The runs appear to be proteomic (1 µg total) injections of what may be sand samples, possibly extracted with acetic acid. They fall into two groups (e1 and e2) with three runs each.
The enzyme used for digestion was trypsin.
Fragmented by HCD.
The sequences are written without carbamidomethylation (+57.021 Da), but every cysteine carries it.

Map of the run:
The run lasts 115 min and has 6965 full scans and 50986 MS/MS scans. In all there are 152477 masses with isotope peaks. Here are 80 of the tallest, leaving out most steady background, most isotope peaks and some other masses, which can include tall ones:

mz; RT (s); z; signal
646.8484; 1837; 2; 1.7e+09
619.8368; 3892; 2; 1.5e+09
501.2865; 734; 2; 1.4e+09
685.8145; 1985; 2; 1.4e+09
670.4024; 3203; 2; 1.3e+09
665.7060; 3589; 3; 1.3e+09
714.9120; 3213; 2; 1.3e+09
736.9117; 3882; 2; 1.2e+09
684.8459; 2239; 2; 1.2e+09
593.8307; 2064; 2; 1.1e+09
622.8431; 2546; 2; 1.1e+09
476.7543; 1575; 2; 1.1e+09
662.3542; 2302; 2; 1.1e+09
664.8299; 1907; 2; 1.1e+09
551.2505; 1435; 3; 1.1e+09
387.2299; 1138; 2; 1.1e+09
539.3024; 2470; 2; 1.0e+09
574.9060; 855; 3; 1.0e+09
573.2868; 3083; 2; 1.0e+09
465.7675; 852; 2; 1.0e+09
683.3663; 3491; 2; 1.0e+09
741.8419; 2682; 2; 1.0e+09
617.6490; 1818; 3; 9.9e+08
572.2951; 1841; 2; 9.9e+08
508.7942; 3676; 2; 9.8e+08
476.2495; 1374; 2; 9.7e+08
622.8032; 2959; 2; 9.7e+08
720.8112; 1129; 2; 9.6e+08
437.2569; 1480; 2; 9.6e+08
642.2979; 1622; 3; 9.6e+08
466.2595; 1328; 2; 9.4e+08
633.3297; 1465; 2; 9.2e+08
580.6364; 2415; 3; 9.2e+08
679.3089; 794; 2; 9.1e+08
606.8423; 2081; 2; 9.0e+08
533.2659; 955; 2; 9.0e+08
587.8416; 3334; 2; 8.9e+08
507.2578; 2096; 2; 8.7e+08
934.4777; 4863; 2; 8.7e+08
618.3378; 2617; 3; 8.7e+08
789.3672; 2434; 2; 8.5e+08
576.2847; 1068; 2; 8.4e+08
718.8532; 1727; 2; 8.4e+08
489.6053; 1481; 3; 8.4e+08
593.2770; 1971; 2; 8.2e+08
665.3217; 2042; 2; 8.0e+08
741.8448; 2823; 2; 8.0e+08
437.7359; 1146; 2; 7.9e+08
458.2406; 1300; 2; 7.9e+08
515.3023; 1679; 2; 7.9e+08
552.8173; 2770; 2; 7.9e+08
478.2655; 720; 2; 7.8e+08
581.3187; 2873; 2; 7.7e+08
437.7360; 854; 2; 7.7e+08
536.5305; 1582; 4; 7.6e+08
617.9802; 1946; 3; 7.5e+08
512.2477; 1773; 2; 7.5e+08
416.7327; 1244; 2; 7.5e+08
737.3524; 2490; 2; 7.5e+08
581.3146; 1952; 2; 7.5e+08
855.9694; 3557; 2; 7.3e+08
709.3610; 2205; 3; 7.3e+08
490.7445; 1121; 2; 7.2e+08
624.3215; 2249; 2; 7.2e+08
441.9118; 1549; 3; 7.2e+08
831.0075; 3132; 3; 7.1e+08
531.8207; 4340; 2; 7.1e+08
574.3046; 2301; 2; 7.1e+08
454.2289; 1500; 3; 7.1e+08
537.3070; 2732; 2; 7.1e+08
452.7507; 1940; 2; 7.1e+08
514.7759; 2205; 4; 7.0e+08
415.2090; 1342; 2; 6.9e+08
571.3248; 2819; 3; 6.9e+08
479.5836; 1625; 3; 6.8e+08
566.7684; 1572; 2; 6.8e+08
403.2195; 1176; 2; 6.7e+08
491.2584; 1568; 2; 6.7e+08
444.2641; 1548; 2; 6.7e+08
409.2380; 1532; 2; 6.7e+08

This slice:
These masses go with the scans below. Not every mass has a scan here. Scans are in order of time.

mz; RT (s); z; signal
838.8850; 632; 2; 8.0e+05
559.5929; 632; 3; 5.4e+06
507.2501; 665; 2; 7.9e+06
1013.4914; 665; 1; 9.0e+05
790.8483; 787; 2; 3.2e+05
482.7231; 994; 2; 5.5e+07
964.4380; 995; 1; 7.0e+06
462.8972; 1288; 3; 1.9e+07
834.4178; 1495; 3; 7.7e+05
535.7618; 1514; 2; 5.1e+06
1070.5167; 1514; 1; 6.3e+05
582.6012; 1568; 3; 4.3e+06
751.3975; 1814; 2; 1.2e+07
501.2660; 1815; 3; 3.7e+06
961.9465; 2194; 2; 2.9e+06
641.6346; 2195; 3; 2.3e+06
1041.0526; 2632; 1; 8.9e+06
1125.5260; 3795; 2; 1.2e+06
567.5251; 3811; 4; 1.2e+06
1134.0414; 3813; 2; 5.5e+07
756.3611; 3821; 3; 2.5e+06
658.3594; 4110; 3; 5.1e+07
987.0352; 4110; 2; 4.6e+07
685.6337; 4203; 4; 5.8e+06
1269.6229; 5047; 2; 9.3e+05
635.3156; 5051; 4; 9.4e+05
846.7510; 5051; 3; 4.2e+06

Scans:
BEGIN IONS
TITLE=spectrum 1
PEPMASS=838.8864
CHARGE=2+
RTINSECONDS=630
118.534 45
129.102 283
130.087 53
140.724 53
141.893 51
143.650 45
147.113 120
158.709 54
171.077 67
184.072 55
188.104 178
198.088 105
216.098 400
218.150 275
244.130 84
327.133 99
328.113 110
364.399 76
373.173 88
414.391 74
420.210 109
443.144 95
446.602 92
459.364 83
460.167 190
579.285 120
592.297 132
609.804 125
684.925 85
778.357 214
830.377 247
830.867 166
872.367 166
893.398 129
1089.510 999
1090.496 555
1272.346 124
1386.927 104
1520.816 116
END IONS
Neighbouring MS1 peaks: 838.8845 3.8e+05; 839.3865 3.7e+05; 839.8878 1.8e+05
Ranking: {"NTEDKPVDADTASDAK": 0.99}
Assignments:
147.113,y(1)
218.150,y(2)
420.210,y(4)
592.297,y(6)
778.357,y(8)
893.398,y(9)
1089.510,y(11)
216.098,b(2)
460.167,b(4)
129.102,y(1)-H2O
130.087,y(1)-NH3
198.088,b(2)-H2O
327.133,b(3)-H2O
328.113,b(3)-NH3
443.144,b(4)-NH3
188.104,a(2)
830.377,p-NH3++
244.130,internal DK
373.173,internal EDK

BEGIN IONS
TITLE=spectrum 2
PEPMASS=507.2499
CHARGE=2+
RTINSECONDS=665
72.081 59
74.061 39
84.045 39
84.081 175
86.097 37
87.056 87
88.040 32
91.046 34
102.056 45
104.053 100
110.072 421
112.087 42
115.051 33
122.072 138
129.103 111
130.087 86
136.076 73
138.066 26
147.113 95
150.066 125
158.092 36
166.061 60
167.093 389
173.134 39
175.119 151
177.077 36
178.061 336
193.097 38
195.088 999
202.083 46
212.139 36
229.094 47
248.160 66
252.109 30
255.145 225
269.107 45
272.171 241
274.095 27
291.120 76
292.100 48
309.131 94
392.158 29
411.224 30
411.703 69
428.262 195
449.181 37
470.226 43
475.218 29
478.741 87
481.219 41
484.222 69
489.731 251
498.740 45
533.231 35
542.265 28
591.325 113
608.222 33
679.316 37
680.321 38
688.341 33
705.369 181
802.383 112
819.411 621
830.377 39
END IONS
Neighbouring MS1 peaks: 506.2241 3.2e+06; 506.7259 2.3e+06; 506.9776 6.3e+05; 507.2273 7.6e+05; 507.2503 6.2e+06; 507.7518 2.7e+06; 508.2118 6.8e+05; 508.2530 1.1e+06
Ranking: {"GHNNYGVPR": 0.99}
Assignments:
175.119,y(1)
272.171,y(2)
428.262,y(4)
591.325,y(5)
705.369,y(6)
819.411,y(7)
478.741,y(8)++
195.088,b(2)
309.131,b(3)
158.092,y(1)-NH3
255.145,y(2)-NH3
688.341,y(6)-NH3
802.383,y(7)-NH3
470.226,y(8)-NH3++
177.077,b(2)-H2O
291.120,b(3)-H2O
167.093,a(2)
498.740,p-NH3++
229.094,internal NN
252.109,internal HN
392.158,internal NNY
449.181,internal NNYG
72.081,imm V
87.056,imm N
110.072,imm H
112.087,imm R-NH3
136.076,imm Y

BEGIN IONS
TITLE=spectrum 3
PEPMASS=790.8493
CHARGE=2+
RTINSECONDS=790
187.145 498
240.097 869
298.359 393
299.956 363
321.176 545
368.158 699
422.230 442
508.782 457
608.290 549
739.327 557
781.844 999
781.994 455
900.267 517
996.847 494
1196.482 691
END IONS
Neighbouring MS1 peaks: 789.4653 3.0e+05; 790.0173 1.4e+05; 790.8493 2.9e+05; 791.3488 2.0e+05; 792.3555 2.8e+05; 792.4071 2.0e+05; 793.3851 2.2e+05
Ranking: {"QQQNDVEMGETSSK": 0.90}
Assignments:
321.176,y(3)
422.230,y(4)
608.290,y(6)
739.327,y(7)
240.097,b(2)-NH3
368.158,b(3)-NH3
781.844,p-H2O++

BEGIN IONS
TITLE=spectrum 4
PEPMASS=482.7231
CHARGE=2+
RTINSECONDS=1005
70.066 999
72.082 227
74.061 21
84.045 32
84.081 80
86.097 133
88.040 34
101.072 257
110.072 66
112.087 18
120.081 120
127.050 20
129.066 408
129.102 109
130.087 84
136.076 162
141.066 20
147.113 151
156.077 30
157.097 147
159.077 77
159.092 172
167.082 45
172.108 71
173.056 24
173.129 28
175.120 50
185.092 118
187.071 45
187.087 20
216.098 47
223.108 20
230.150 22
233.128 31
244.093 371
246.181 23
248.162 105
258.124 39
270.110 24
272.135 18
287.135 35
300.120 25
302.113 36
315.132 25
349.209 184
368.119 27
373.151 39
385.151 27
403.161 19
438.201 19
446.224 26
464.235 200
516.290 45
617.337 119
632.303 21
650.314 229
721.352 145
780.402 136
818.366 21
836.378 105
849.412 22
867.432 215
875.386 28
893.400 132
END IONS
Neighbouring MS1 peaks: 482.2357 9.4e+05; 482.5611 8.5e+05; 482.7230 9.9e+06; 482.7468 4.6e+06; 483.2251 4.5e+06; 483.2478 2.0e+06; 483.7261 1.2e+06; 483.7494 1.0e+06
Ranking: {"AGDAWDTTK": 0.99}
Assignments:
147.113,y(1)
248.162,y(2)
349.209,y(3)
464.235,y(4)
650.314,y(5)
721.352,y(6)
836.378,y(7)
893.400,y(8)
129.066,b(2)
244.093,b(3)
315.132,b(4)
129.102,y(1)-H2O
130.087,y(1)-NH3
230.150,y(2)-H2O
446.224,y(4)-H2O
632.303,y(5)-H2O
818.366,y(7)-H2O
875.386,y(8)-H2O
438.201,y(8)-H2O++
101.072,a(2)
216.098,a(3)
287.135,a(4)
159.077,internal DA-CO
173.056,internal GD
187.071,internal DA
258.124,internal AW
302.113,internal WD
373.151,internal DAW
385.151,internal WDT-H2O
403.161,internal WDT
74.061,imm T
84.081,imm K-NH3
88.040,imm D
159.092,imm W

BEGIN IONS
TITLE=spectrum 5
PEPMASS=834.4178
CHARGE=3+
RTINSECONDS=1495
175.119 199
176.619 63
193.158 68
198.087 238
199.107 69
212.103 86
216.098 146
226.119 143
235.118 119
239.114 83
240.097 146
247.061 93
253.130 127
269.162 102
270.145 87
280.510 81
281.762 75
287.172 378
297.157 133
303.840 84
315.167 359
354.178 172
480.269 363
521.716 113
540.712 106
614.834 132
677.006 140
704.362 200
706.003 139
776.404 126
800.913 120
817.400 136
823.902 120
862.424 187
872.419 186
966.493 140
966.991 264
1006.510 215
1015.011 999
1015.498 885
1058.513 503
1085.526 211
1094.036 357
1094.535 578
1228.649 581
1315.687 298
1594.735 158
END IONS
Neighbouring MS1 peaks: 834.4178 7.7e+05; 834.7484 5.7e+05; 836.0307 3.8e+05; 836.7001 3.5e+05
Ranking: {"ASGVASPSGTSFHSPGLVSASHPAHR": 0.90}
Assignments:
175.119,y(1)
480.269,y(4)
704.362,y(6)
862.424,y(8)
1228.649,y(12)
614.834,y(12)++
1315.687,y(13)
966.493,y(19)++
1015.011,y(20)++
1058.513,y(21)++
1094.036,y(22)++
216.098,b(3)
315.167,b(4)
1085.526,y(22)-NH3++
198.087,b(3)-H2O
297.157,b(4)-H2O
287.172,a(4)
235.118,internal HP
966.991,y(19)++ isotope
1094.535,y(22)++ isotope

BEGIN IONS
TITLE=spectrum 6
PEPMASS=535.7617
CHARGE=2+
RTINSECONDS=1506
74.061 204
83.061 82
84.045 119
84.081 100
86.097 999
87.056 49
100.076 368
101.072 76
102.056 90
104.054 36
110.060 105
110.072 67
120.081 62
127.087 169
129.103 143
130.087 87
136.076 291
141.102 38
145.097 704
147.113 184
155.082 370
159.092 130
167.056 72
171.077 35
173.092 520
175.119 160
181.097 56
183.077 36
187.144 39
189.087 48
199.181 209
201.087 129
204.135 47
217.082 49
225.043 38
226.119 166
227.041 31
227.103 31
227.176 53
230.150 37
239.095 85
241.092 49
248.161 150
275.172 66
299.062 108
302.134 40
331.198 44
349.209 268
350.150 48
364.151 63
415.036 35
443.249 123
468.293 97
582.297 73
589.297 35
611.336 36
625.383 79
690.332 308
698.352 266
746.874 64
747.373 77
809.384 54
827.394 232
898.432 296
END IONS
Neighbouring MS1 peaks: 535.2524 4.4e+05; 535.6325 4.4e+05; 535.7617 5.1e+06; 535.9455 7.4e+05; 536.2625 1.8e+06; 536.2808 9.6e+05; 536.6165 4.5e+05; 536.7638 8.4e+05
Ranking: {"ATAEYWTTK": 0.99}
Assignments:
147.113,y(1)
248.161,y(2)
349.209,y(3)
698.352,y(5)
827.394,y(6)
898.432,y(7)
173.092,b(2)
129.103,y(1)-H2O
130.087,y(1)-NH3
230.150,y(2)-H2O
331.198,y(3)-H2O
809.384,y(6)-H2O
155.082,b(2)-H2O
226.119,b(3)-H2O
145.097,a(2)
183.077,internal AE-H2O
201.087,internal AE
302.134,internal TAE
350.150,internal YW
364.151,internal AEY
74.061,imm T
84.045,imm E-H2O
84.081,imm K-NH3
102.056,imm E
136.076,imm Y
159.092,imm W

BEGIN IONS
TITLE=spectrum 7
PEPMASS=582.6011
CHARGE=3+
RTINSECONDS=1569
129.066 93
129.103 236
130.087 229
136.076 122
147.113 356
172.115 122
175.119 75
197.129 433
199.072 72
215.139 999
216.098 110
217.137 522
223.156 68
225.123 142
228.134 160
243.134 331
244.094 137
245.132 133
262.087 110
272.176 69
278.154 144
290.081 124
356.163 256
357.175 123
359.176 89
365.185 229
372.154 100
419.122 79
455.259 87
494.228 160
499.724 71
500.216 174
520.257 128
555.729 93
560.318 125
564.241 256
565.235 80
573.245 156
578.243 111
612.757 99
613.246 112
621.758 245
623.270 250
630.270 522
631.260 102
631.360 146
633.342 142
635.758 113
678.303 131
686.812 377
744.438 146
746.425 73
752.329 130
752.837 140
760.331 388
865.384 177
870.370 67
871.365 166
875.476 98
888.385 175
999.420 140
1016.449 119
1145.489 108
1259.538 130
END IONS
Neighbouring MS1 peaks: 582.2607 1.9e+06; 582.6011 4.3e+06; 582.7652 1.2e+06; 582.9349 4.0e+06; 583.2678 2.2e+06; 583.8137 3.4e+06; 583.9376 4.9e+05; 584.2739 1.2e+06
Ranking: {"ELMLNEQQHEESMK": 0.99}
Assignments:
147.113,y(1)
278.154,y(2)
365.185,y(3)
494.228,y(4)
623.270,y(5)
760.331,y(6)
888.385,y(7)
1016.449,y(8)
1145.489,y(9)
573.245,y(9)++
1259.538,y(10)
630.270,y(10)++
686.812,y(11)++
752.329,y(12)++
243.134,b(2)
129.103,y(1)-H2O
130.087,y(1)-NH3
372.154,y(6)-NH3++
870.370,y(7)-H2O
871.365,y(7)-NH3
999.420,y(8)-NH3
499.724,y(8)-H2O++
500.216,y(8)-NH3++
564.241,y(9)-H2O++
621.758,y(10)-NH3++
678.303,y(11)-NH3++
225.123,b(2)-H2O
356.163,b(3)-H2O
215.139,a(2)
216.098,internal NE-CO
217.137,internal LM-CO
228.134,internal LN
244.094,internal NE
245.132,internal LM
357.175,internal LNE
359.176,internal MLN
752.837,y(12)++ isotope

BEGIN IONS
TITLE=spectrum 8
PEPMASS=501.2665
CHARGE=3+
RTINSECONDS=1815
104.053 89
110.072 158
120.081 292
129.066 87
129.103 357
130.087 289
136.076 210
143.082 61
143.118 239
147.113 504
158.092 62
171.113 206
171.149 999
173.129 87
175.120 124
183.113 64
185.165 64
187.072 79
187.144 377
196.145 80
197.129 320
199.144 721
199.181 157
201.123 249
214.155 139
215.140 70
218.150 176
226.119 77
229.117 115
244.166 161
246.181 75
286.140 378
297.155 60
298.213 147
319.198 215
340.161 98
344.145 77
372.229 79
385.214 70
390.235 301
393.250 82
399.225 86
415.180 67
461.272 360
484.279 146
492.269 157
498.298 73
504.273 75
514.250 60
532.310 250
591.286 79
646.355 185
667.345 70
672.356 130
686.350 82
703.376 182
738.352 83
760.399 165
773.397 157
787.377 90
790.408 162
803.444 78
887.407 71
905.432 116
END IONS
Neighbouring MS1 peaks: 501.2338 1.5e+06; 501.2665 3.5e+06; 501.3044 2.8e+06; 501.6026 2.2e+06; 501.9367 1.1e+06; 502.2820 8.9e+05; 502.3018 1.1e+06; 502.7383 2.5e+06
Ranking: {"VVVADLDSGNAAATAK": 0.99}
Assignments:
147.113,y(1)
218.150,y(2)
319.198,y(3)
390.235,y(4)
461.272,y(5)
532.310,y(6)
646.355,y(7)
703.376,y(8)
790.408,y(9)
905.432,y(10)
199.144,b(2)
298.213,b(3)
484.279,b(5)
129.103,y(1)-H2O
130.087,y(1)-NH3
201.123,y(2)-NH3
686.350,y(8)-NH3
171.149,a(2)
143.082,internal AA
143.118,internal VA-CO
171.113,internal VA
187.072,internal AD
229.117,internal DL
286.140,internal VAD
344.145,internal DLD
399.225,internal VADL
415.180,internal ADLD

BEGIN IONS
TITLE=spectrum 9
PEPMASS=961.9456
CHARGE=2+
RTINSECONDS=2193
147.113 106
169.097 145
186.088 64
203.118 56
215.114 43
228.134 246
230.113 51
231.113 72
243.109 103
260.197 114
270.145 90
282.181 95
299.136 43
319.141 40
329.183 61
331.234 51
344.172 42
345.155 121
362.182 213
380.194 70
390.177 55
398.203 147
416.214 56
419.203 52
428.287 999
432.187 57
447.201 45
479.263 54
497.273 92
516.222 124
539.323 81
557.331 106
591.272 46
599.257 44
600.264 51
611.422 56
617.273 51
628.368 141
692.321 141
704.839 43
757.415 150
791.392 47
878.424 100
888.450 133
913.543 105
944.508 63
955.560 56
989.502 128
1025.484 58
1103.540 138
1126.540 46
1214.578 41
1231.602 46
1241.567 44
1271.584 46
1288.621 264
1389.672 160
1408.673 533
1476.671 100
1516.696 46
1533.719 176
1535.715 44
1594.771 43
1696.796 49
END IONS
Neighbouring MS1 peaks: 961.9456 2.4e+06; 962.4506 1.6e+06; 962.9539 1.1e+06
Ranking: {"GAGGFGSTGQNTMEAEPALK": 0.90}
Assignments:
147.113,y(1)
260.197,y(2)
331.234,y(3)
428.287,y(4)
557.331,y(5)
628.368,y(6)
757.415,y(7)
888.450,y(8)
989.502,y(9)
1103.540,y(10)
1231.602,y(11)
1288.621,y(12)
1389.672,y(13)
1533.719,y(15)
186.088,b(3)
243.109,b(4)
390.177,b(5)
447.201,b(6)
539.323,y(5)-H2O
1214.578,y(11)-NH3
1271.584,y(12)-NH3
1516.696,y(15)-NH3
516.222,b(7)-H2O
617.273,b(8)-H2O
215.114,a(4)
362.182,a(5)
419.203,a(6)
169.097,internal PA
282.181,internal PAL
319.141,internal GGFG
Probably co-isolated: VQTSVPANTFSVTGSADNK, 2+, precursor 961.98. Ions: b(2) 228.134, b(3) 329.183, b(4) 416.214, y(6) 591.272, y(7) 692.321, y(8) 791.392, y(9) 878.424, y(11) 1126.540, y(14) 1408.673, y(16) 1594.771

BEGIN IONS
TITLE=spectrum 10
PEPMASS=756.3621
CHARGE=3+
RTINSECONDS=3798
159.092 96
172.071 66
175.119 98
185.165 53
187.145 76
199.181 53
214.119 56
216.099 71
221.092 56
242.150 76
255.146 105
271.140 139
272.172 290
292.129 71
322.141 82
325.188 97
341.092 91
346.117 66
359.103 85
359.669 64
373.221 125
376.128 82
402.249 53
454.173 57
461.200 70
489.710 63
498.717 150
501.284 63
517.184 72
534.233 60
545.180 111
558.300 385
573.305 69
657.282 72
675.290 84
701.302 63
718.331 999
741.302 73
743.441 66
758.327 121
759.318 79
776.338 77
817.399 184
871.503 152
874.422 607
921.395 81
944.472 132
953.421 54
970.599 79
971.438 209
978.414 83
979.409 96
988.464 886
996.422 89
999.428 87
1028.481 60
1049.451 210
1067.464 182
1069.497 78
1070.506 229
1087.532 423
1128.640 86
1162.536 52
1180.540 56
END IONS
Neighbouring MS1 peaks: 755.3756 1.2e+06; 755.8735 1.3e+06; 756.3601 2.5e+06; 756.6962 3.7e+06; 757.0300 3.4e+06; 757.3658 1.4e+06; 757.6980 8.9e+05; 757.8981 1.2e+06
Ranking: {"QSCWLTYGAIVNGVCGQTPR": 0.99}
Assignments:
175.119,y(1)
272.172,y(2)
373.221,y(3)
558.300,y(5)
718.331,y(6)
359.669,y(6)++
817.399,y(7)
874.422,y(8)
988.464,y(9)
1087.532,y(10)
216.099,b(2)
376.128,b(3)
675.290,b(5)
776.338,b(6)
996.422,b(8)
1067.464,b(9)
1180.540,b(10)
255.146,y(2)-NH3
271.140,y(5)-NH3++
701.302,y(6)-NH3
971.438,y(9)-NH3
1070.506,y(10)-NH3
359.103,b(3)-NH3
545.180,b(4)-NH3
657.282,b(5)-H2O
758.327,b(6)-H2O
759.318,b(6)-NH3
921.395,b(7)-H2O
978.414,b(8)-H2O
1049.451,b(9)-H2O
1162.536,b(10)-H2O
172.071,internal NG
214.119,internal VN
221.092,internal YG
242.150,internal GAI
292.129,internal YGA
322.141,internal TYG
346.117,internal CGQ
159.092,imm W

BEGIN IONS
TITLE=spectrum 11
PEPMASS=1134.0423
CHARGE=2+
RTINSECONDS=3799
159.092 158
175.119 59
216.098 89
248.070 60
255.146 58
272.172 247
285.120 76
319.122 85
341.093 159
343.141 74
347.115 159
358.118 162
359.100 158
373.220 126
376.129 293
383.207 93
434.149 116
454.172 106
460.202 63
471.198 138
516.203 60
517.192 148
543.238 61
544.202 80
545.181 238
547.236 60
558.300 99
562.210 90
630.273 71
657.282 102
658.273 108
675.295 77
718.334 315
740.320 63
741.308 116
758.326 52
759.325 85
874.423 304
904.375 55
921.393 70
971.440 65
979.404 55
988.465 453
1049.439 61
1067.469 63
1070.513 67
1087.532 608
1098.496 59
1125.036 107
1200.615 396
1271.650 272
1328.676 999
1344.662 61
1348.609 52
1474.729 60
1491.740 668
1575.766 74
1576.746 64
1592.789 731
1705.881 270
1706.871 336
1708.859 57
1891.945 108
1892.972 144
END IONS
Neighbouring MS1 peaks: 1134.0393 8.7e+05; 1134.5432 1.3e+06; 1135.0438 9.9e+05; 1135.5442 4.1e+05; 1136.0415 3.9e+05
Same neutral mass as scan 10, in a different charge state and at about the same time. Recurring here: scan 10's y(1), y(2), y(3), y(5), y(6), y(8), y(9) and y(10).
Ranking: {"QSCWLTYGAIVNGVCGQTPR": 0.99}
Assignments:
175.119,y(1)
272.172,y(2)
373.220,y(3)
558.300,y(5)
718.334,y(6)
874.423,y(8)
988.465,y(9)
1087.532,y(10)
1200.615,y(11)
1271.650,y(12)
1328.676,y(13)
1491.740,y(14)
1592.789,y(15)
1705.881,y(16)
1891.945,y(17)
216.098,b(2)
376.129,b(3)
562.210,b(4)
675.295,b(5)
1067.469,b(9)
255.146,y(2)-NH3
971.440,y(9)-NH3
1070.513,y(10)-NH3
1575.766,y(15)-NH3
358.118,b(3)-H2O
359.100,b(3)-NH3
544.202,b(4)-H2O
545.181,b(4)-NH3
657.282,b(5)-H2O
658.273,b(5)-NH3
758.326,b(6)-H2O
921.393,b(7)-H2O
979.404,b(8)-NH3
1125.036,p-H2O++
248.070,internal SC
319.122,internal CW-CO
347.115,internal CW
434.149,internal SCW
460.202,internal CWL
547.236,internal SCWL
159.092,imm W
1706.871,y(16) isotope

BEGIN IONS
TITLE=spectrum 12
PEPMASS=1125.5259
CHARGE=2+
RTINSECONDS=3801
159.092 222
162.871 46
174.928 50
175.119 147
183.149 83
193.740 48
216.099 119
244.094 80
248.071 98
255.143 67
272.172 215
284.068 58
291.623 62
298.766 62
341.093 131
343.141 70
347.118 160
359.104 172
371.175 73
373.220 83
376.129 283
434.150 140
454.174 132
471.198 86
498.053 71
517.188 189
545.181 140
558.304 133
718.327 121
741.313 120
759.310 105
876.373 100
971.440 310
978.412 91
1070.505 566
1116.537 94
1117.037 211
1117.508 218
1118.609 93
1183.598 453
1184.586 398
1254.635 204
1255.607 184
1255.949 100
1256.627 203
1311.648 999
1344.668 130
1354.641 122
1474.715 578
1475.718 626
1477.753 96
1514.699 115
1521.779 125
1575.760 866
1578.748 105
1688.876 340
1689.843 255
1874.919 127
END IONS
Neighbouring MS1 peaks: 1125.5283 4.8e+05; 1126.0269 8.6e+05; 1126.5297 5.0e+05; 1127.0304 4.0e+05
Compared with scan 10, this peptide measures about 17.03 Da lighter. Shared peaks include scan 10's y(1), y(2), y(3), y(5) and y(6). Moved by the same mass: scan 10's b(3) to 359.104, b(6) to 759.310.
Ranking: {"[-17.0265]-QSCWLTYGAIVNGVCGQTPR": 0.90}
Assignments:
175.119,y(1)
272.172,y(2)
373.220,y(3)
558.304,y(5)
718.327,y(6)
359.104,b(3)
545.181,b(4)
759.310,b(6)
255.143,y(2)-NH3
971.440,y(9)-NH3
1070.505,y(10)-NH3
1183.598,y(11)-NH3
1254.635,y(12)-NH3
1311.648,y(13)-NH3
1474.715,y(14)-NH3
1575.760,y(15)-NH3
1688.876,y(16)-NH3
1874.919,y(17)-NH3
341.093,b(3)-H2O
741.313,b(6)-H2O
1514.699,b(14)-H2O
517.188,a(4)
1116.537,p-H2O++
248.071,internal SC
347.118,internal CW
434.150,internal SCW
159.092,imm W
1117.037,p-H2O++ isotope
1475.718,y(14)-NH3 isotope

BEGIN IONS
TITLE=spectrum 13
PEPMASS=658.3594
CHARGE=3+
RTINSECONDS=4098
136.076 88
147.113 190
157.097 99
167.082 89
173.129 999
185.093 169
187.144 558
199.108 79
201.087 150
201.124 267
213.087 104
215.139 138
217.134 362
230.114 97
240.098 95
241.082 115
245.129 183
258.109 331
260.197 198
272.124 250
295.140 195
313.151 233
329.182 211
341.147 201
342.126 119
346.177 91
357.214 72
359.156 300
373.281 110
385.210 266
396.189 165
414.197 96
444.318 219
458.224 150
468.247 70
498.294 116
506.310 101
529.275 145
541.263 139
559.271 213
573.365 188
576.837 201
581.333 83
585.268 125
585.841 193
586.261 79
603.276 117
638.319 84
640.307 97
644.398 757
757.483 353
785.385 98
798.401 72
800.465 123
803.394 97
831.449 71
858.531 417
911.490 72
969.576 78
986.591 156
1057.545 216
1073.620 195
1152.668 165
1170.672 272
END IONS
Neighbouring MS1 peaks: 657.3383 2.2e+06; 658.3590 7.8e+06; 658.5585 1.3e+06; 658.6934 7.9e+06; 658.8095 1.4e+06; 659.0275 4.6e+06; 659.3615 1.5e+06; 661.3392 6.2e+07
Ranking: {"SIQETPFPSQTIAEALIK": 0.99}
Assignments:
147.113,y(1)
260.197,y(2)
373.281,y(3)
187.144,y(3)++
444.318,y(4)
573.365,y(5)
644.398,y(6)
757.483,y(7)
858.531,y(8)
986.591,y(9)
1073.620,y(10)
1170.672,y(11)
585.841,y(11)++
201.124,b(2)
329.182,b(3)
458.224,b(4)
559.271,b(5)
803.394,b(7)
1152.668,y(11)-H2O
576.837,y(11)-H2O++
541.263,b(5)-H2O
638.319,b(6)-H2O
785.385,b(7)-H2O
173.129,a(2)
157.097,internal PS-CO
167.082,internal PS-H2O
185.093,internal PS
199.108,internal TP
201.087,internal AE
215.139,internal TI
217.134,internal PF-CO
230.114,internal QT
240.098,internal QE-H2O
245.129,internal PF
258.109,internal QE
272.124,internal AEA
295.140,internal PSQ-H2O
313.151,internal PSQ
341.147,internal QET-H2O
346.177,internal TPF
359.156,internal QET
385.210,internal IAEA
414.197,internal PSQT

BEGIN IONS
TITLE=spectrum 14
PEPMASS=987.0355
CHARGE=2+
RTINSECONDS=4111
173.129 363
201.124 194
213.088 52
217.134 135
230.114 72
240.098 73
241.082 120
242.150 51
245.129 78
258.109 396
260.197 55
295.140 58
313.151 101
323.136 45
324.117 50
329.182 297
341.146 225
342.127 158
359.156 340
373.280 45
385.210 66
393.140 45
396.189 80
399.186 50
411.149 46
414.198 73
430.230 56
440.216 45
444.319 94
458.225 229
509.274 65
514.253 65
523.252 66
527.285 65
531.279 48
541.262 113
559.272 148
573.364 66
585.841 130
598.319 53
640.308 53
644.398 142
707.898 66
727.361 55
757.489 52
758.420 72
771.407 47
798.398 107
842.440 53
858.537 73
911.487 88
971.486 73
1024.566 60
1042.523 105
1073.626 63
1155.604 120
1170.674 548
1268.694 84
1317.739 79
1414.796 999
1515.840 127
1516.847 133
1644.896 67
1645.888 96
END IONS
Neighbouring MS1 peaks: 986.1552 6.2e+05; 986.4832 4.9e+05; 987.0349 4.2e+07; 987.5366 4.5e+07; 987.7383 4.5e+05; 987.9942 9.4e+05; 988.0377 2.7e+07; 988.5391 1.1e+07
The same neutral mass as scan 13, at another charge and at about the same time. Recurring here: that scan's y(4), y(5), y(6), y(7), y(8), y(10), y(11) and y(11)++.
Ranking: {"SIQETPFPSQTIAEALIK": 0.99}
Assignments:
260.197,y(2)
373.280,y(3)
444.319,y(4)
573.364,y(5)
644.398,y(6)
757.489,y(7)
858.537,y(8)
1073.626,y(10)
1170.674,y(11)
585.841,y(11)++
1317.739,y(12)
1414.796,y(13)
707.898,y(13)++
1515.840,y(14)
758.420,y(14)++
1644.896,y(15)
201.124,b(2)
329.182,b(3)
458.225,b(4)
559.272,b(5)
440.216,b(4)-H2O
541.262,b(5)-H2O
173.129,a(2)
430.230,a(4)
531.279,a(5)
217.134,internal PF-CO
230.114,internal QT
240.098,internal QE-H2O
242.150,internal IQ
245.129,internal PF
258.109,internal QE
295.140,internal PSQ-H2O
313.151,internal PSQ
341.146,internal QET-H2O
359.156,internal QET
385.210,internal IAEA
414.198,internal PSQT
527.285,internal PSQTI
598.319,internal PSQTIA
1516.847,y(14) isotope
1645.888,y(15) isotope

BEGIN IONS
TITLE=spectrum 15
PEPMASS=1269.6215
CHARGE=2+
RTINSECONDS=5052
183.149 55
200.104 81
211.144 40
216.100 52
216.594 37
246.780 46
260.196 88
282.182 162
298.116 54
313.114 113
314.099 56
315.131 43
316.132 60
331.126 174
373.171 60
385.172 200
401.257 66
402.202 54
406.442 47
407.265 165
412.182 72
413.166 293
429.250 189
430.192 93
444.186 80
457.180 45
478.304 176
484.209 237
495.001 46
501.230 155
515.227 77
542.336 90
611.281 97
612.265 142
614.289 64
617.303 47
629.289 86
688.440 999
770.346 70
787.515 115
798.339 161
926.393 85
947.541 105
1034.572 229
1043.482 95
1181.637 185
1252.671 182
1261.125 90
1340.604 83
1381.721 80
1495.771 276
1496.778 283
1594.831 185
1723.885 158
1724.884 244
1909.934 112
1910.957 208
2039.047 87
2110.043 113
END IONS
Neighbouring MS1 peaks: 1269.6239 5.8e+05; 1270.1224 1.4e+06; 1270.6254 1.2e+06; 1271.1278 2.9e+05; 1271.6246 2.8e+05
Ranking: {"QSDVAQWEVNEAFSCVPLAFIK": 0.99}
Assignments:
260.196,y(2)
407.265,y(3)
478.304,y(4)
688.440,y(6)
787.515,y(7)
947.541,y(8)
1034.572,y(9)
1181.637,y(10)
1252.671,y(11)
1381.721,y(12)
1495.771,y(13)
1594.831,y(14)
1723.885,y(15)
1909.934,y(16)
216.100,b(2)
331.126,b(3)
430.192,b(4)
501.230,b(5)
629.289,b(6)
1043.482,b(9)
313.114,b(3)-H2O
314.099,b(3)-NH3
412.182,b(4)-H2O
413.166,b(4)-NH3
484.209,b(5)-NH3
611.281,b(6)-H2O
612.265,b(6)-NH3
798.339,b(7)-NH3
926.393,b(8)-H2O
402.202,a(4)
1261.125,p-NH3++
183.149,internal PL-CO
200.104,internal AQ
211.144,internal PL
282.182,internal PLA
298.116,internal WE-H2O
315.131,internal NEA
316.132,internal WE
373.171,internal SDVA
429.250,internal PLAF
444.186,internal QWE
515.227,internal AQWE
542.336,internal PLAFI
1496.778,y(13) isotope
1724.884,y(15) isotope

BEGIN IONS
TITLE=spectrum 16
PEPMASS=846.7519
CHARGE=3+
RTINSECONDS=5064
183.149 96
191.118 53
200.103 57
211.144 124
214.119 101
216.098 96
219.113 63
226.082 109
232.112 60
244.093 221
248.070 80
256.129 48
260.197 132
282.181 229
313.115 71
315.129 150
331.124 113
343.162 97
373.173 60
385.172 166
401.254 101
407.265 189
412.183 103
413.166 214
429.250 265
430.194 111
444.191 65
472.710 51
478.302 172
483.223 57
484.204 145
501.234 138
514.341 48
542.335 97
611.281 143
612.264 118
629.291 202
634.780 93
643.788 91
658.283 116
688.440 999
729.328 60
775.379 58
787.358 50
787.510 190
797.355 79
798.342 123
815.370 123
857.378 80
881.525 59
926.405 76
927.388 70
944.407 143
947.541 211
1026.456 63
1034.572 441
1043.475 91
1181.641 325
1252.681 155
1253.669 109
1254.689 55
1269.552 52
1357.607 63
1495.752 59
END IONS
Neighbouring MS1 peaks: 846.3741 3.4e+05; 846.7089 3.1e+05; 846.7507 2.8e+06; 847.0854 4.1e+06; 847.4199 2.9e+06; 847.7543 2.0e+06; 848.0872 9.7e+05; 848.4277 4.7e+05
Same neutral mass as scan 15, at another charge and at about the same time. Recurring here: that scan's y(4), y(6), y(7), y(8), y(9), y(10), y(11) and y(13).
Ranking: {"QSDVAQWEVNEAFSCVPLAFIK": 0.99}
Assignments:
260.197,y(2)
407.265,y(3)
478.302,y(4)
688.440,y(6)
787.510,y(7)
947.541,y(8)
1034.572,y(9)
1181.641,y(10)
1252.681,y(11)
1495.752,y(13)
216.098,b(2)
331.124,b(3)
430.194,b(4)
501.234,b(5)
629.291,b(6)
815.370,b(7)
944.407,b(8)
1043.475,b(9)
1357.607,b(12)
313.115,b(3)-H2O
412.183,b(4)-H2O
413.166,b(4)-NH3
483.223,b(5)-H2O
484.204,b(5)-NH3
611.281,b(6)-H2O
612.264,b(6)-NH3
797.355,b(7)-H2O
798.342,b(7)-NH3
926.405,b(8)-H2O
927.388,b(8)-NH3
1026.456,b(9)-NH3
1269.552,b(11)-NH3
183.149,internal PL-CO
191.118,internal AF-CO
200.103,internal AQ
211.144,internal PL
214.119,internal VN
219.113,internal AF
226.082,internal NE-H2O
244.093,internal NE
248.070,internal SC
282.181,internal PLA
315.129,internal NEA
343.162,internal EVN
373.173,internal SDVA
429.250,internal PLAF
444.191,internal QWE
542.335,internal PLAFI

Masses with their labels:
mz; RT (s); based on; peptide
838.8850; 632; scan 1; NTEDKPVDADTASDAK
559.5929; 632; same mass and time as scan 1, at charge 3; NTEDKPVDADTASDAK
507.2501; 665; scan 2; GHNNYGVPR
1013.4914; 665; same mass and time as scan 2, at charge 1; GHNNYGVPR
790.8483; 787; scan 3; QQQNDVEMGETSSK
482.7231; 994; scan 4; AGDAWDTTK
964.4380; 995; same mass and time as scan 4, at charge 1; AGDAWDTTK
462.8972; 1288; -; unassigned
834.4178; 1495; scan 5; ASGVASPSGTSFHSPGLVSASHPAHR
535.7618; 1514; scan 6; ATAEYWTTK
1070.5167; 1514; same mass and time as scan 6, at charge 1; ATAEYWTTK
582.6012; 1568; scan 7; ELMLNEQQHEESMK
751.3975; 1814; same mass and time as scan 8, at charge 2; VVVADLDSGNAAATAK
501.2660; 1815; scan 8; VVVADLDSGNAAATAK
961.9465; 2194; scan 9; GAGGFGSTGQNTMEAEPALK
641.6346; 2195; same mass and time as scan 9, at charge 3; GAGGFGSTGQNTMEAEPALK
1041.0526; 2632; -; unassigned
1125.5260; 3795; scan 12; [-17.0265]-QSCWLTYGAIVNGVCGQTPR
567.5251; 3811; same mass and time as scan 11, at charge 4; QSCWLTYGAIVNGVCGQTPR
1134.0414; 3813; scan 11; QSCWLTYGAIVNGVCGQTPR
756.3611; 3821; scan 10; QSCWLTYGAIVNGVCGQTPR
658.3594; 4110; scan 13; SIQETPFPSQTIAEALIK
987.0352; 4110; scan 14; SIQETPFPSQTIAEALIK
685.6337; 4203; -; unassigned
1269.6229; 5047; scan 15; QSDVAQWEVNEAFSCVPLAFIK
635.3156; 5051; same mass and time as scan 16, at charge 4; QSDVAQWEVNEAFSCVPLAFIK
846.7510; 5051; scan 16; QSDVAQWEVNEAFSCVPLAFIK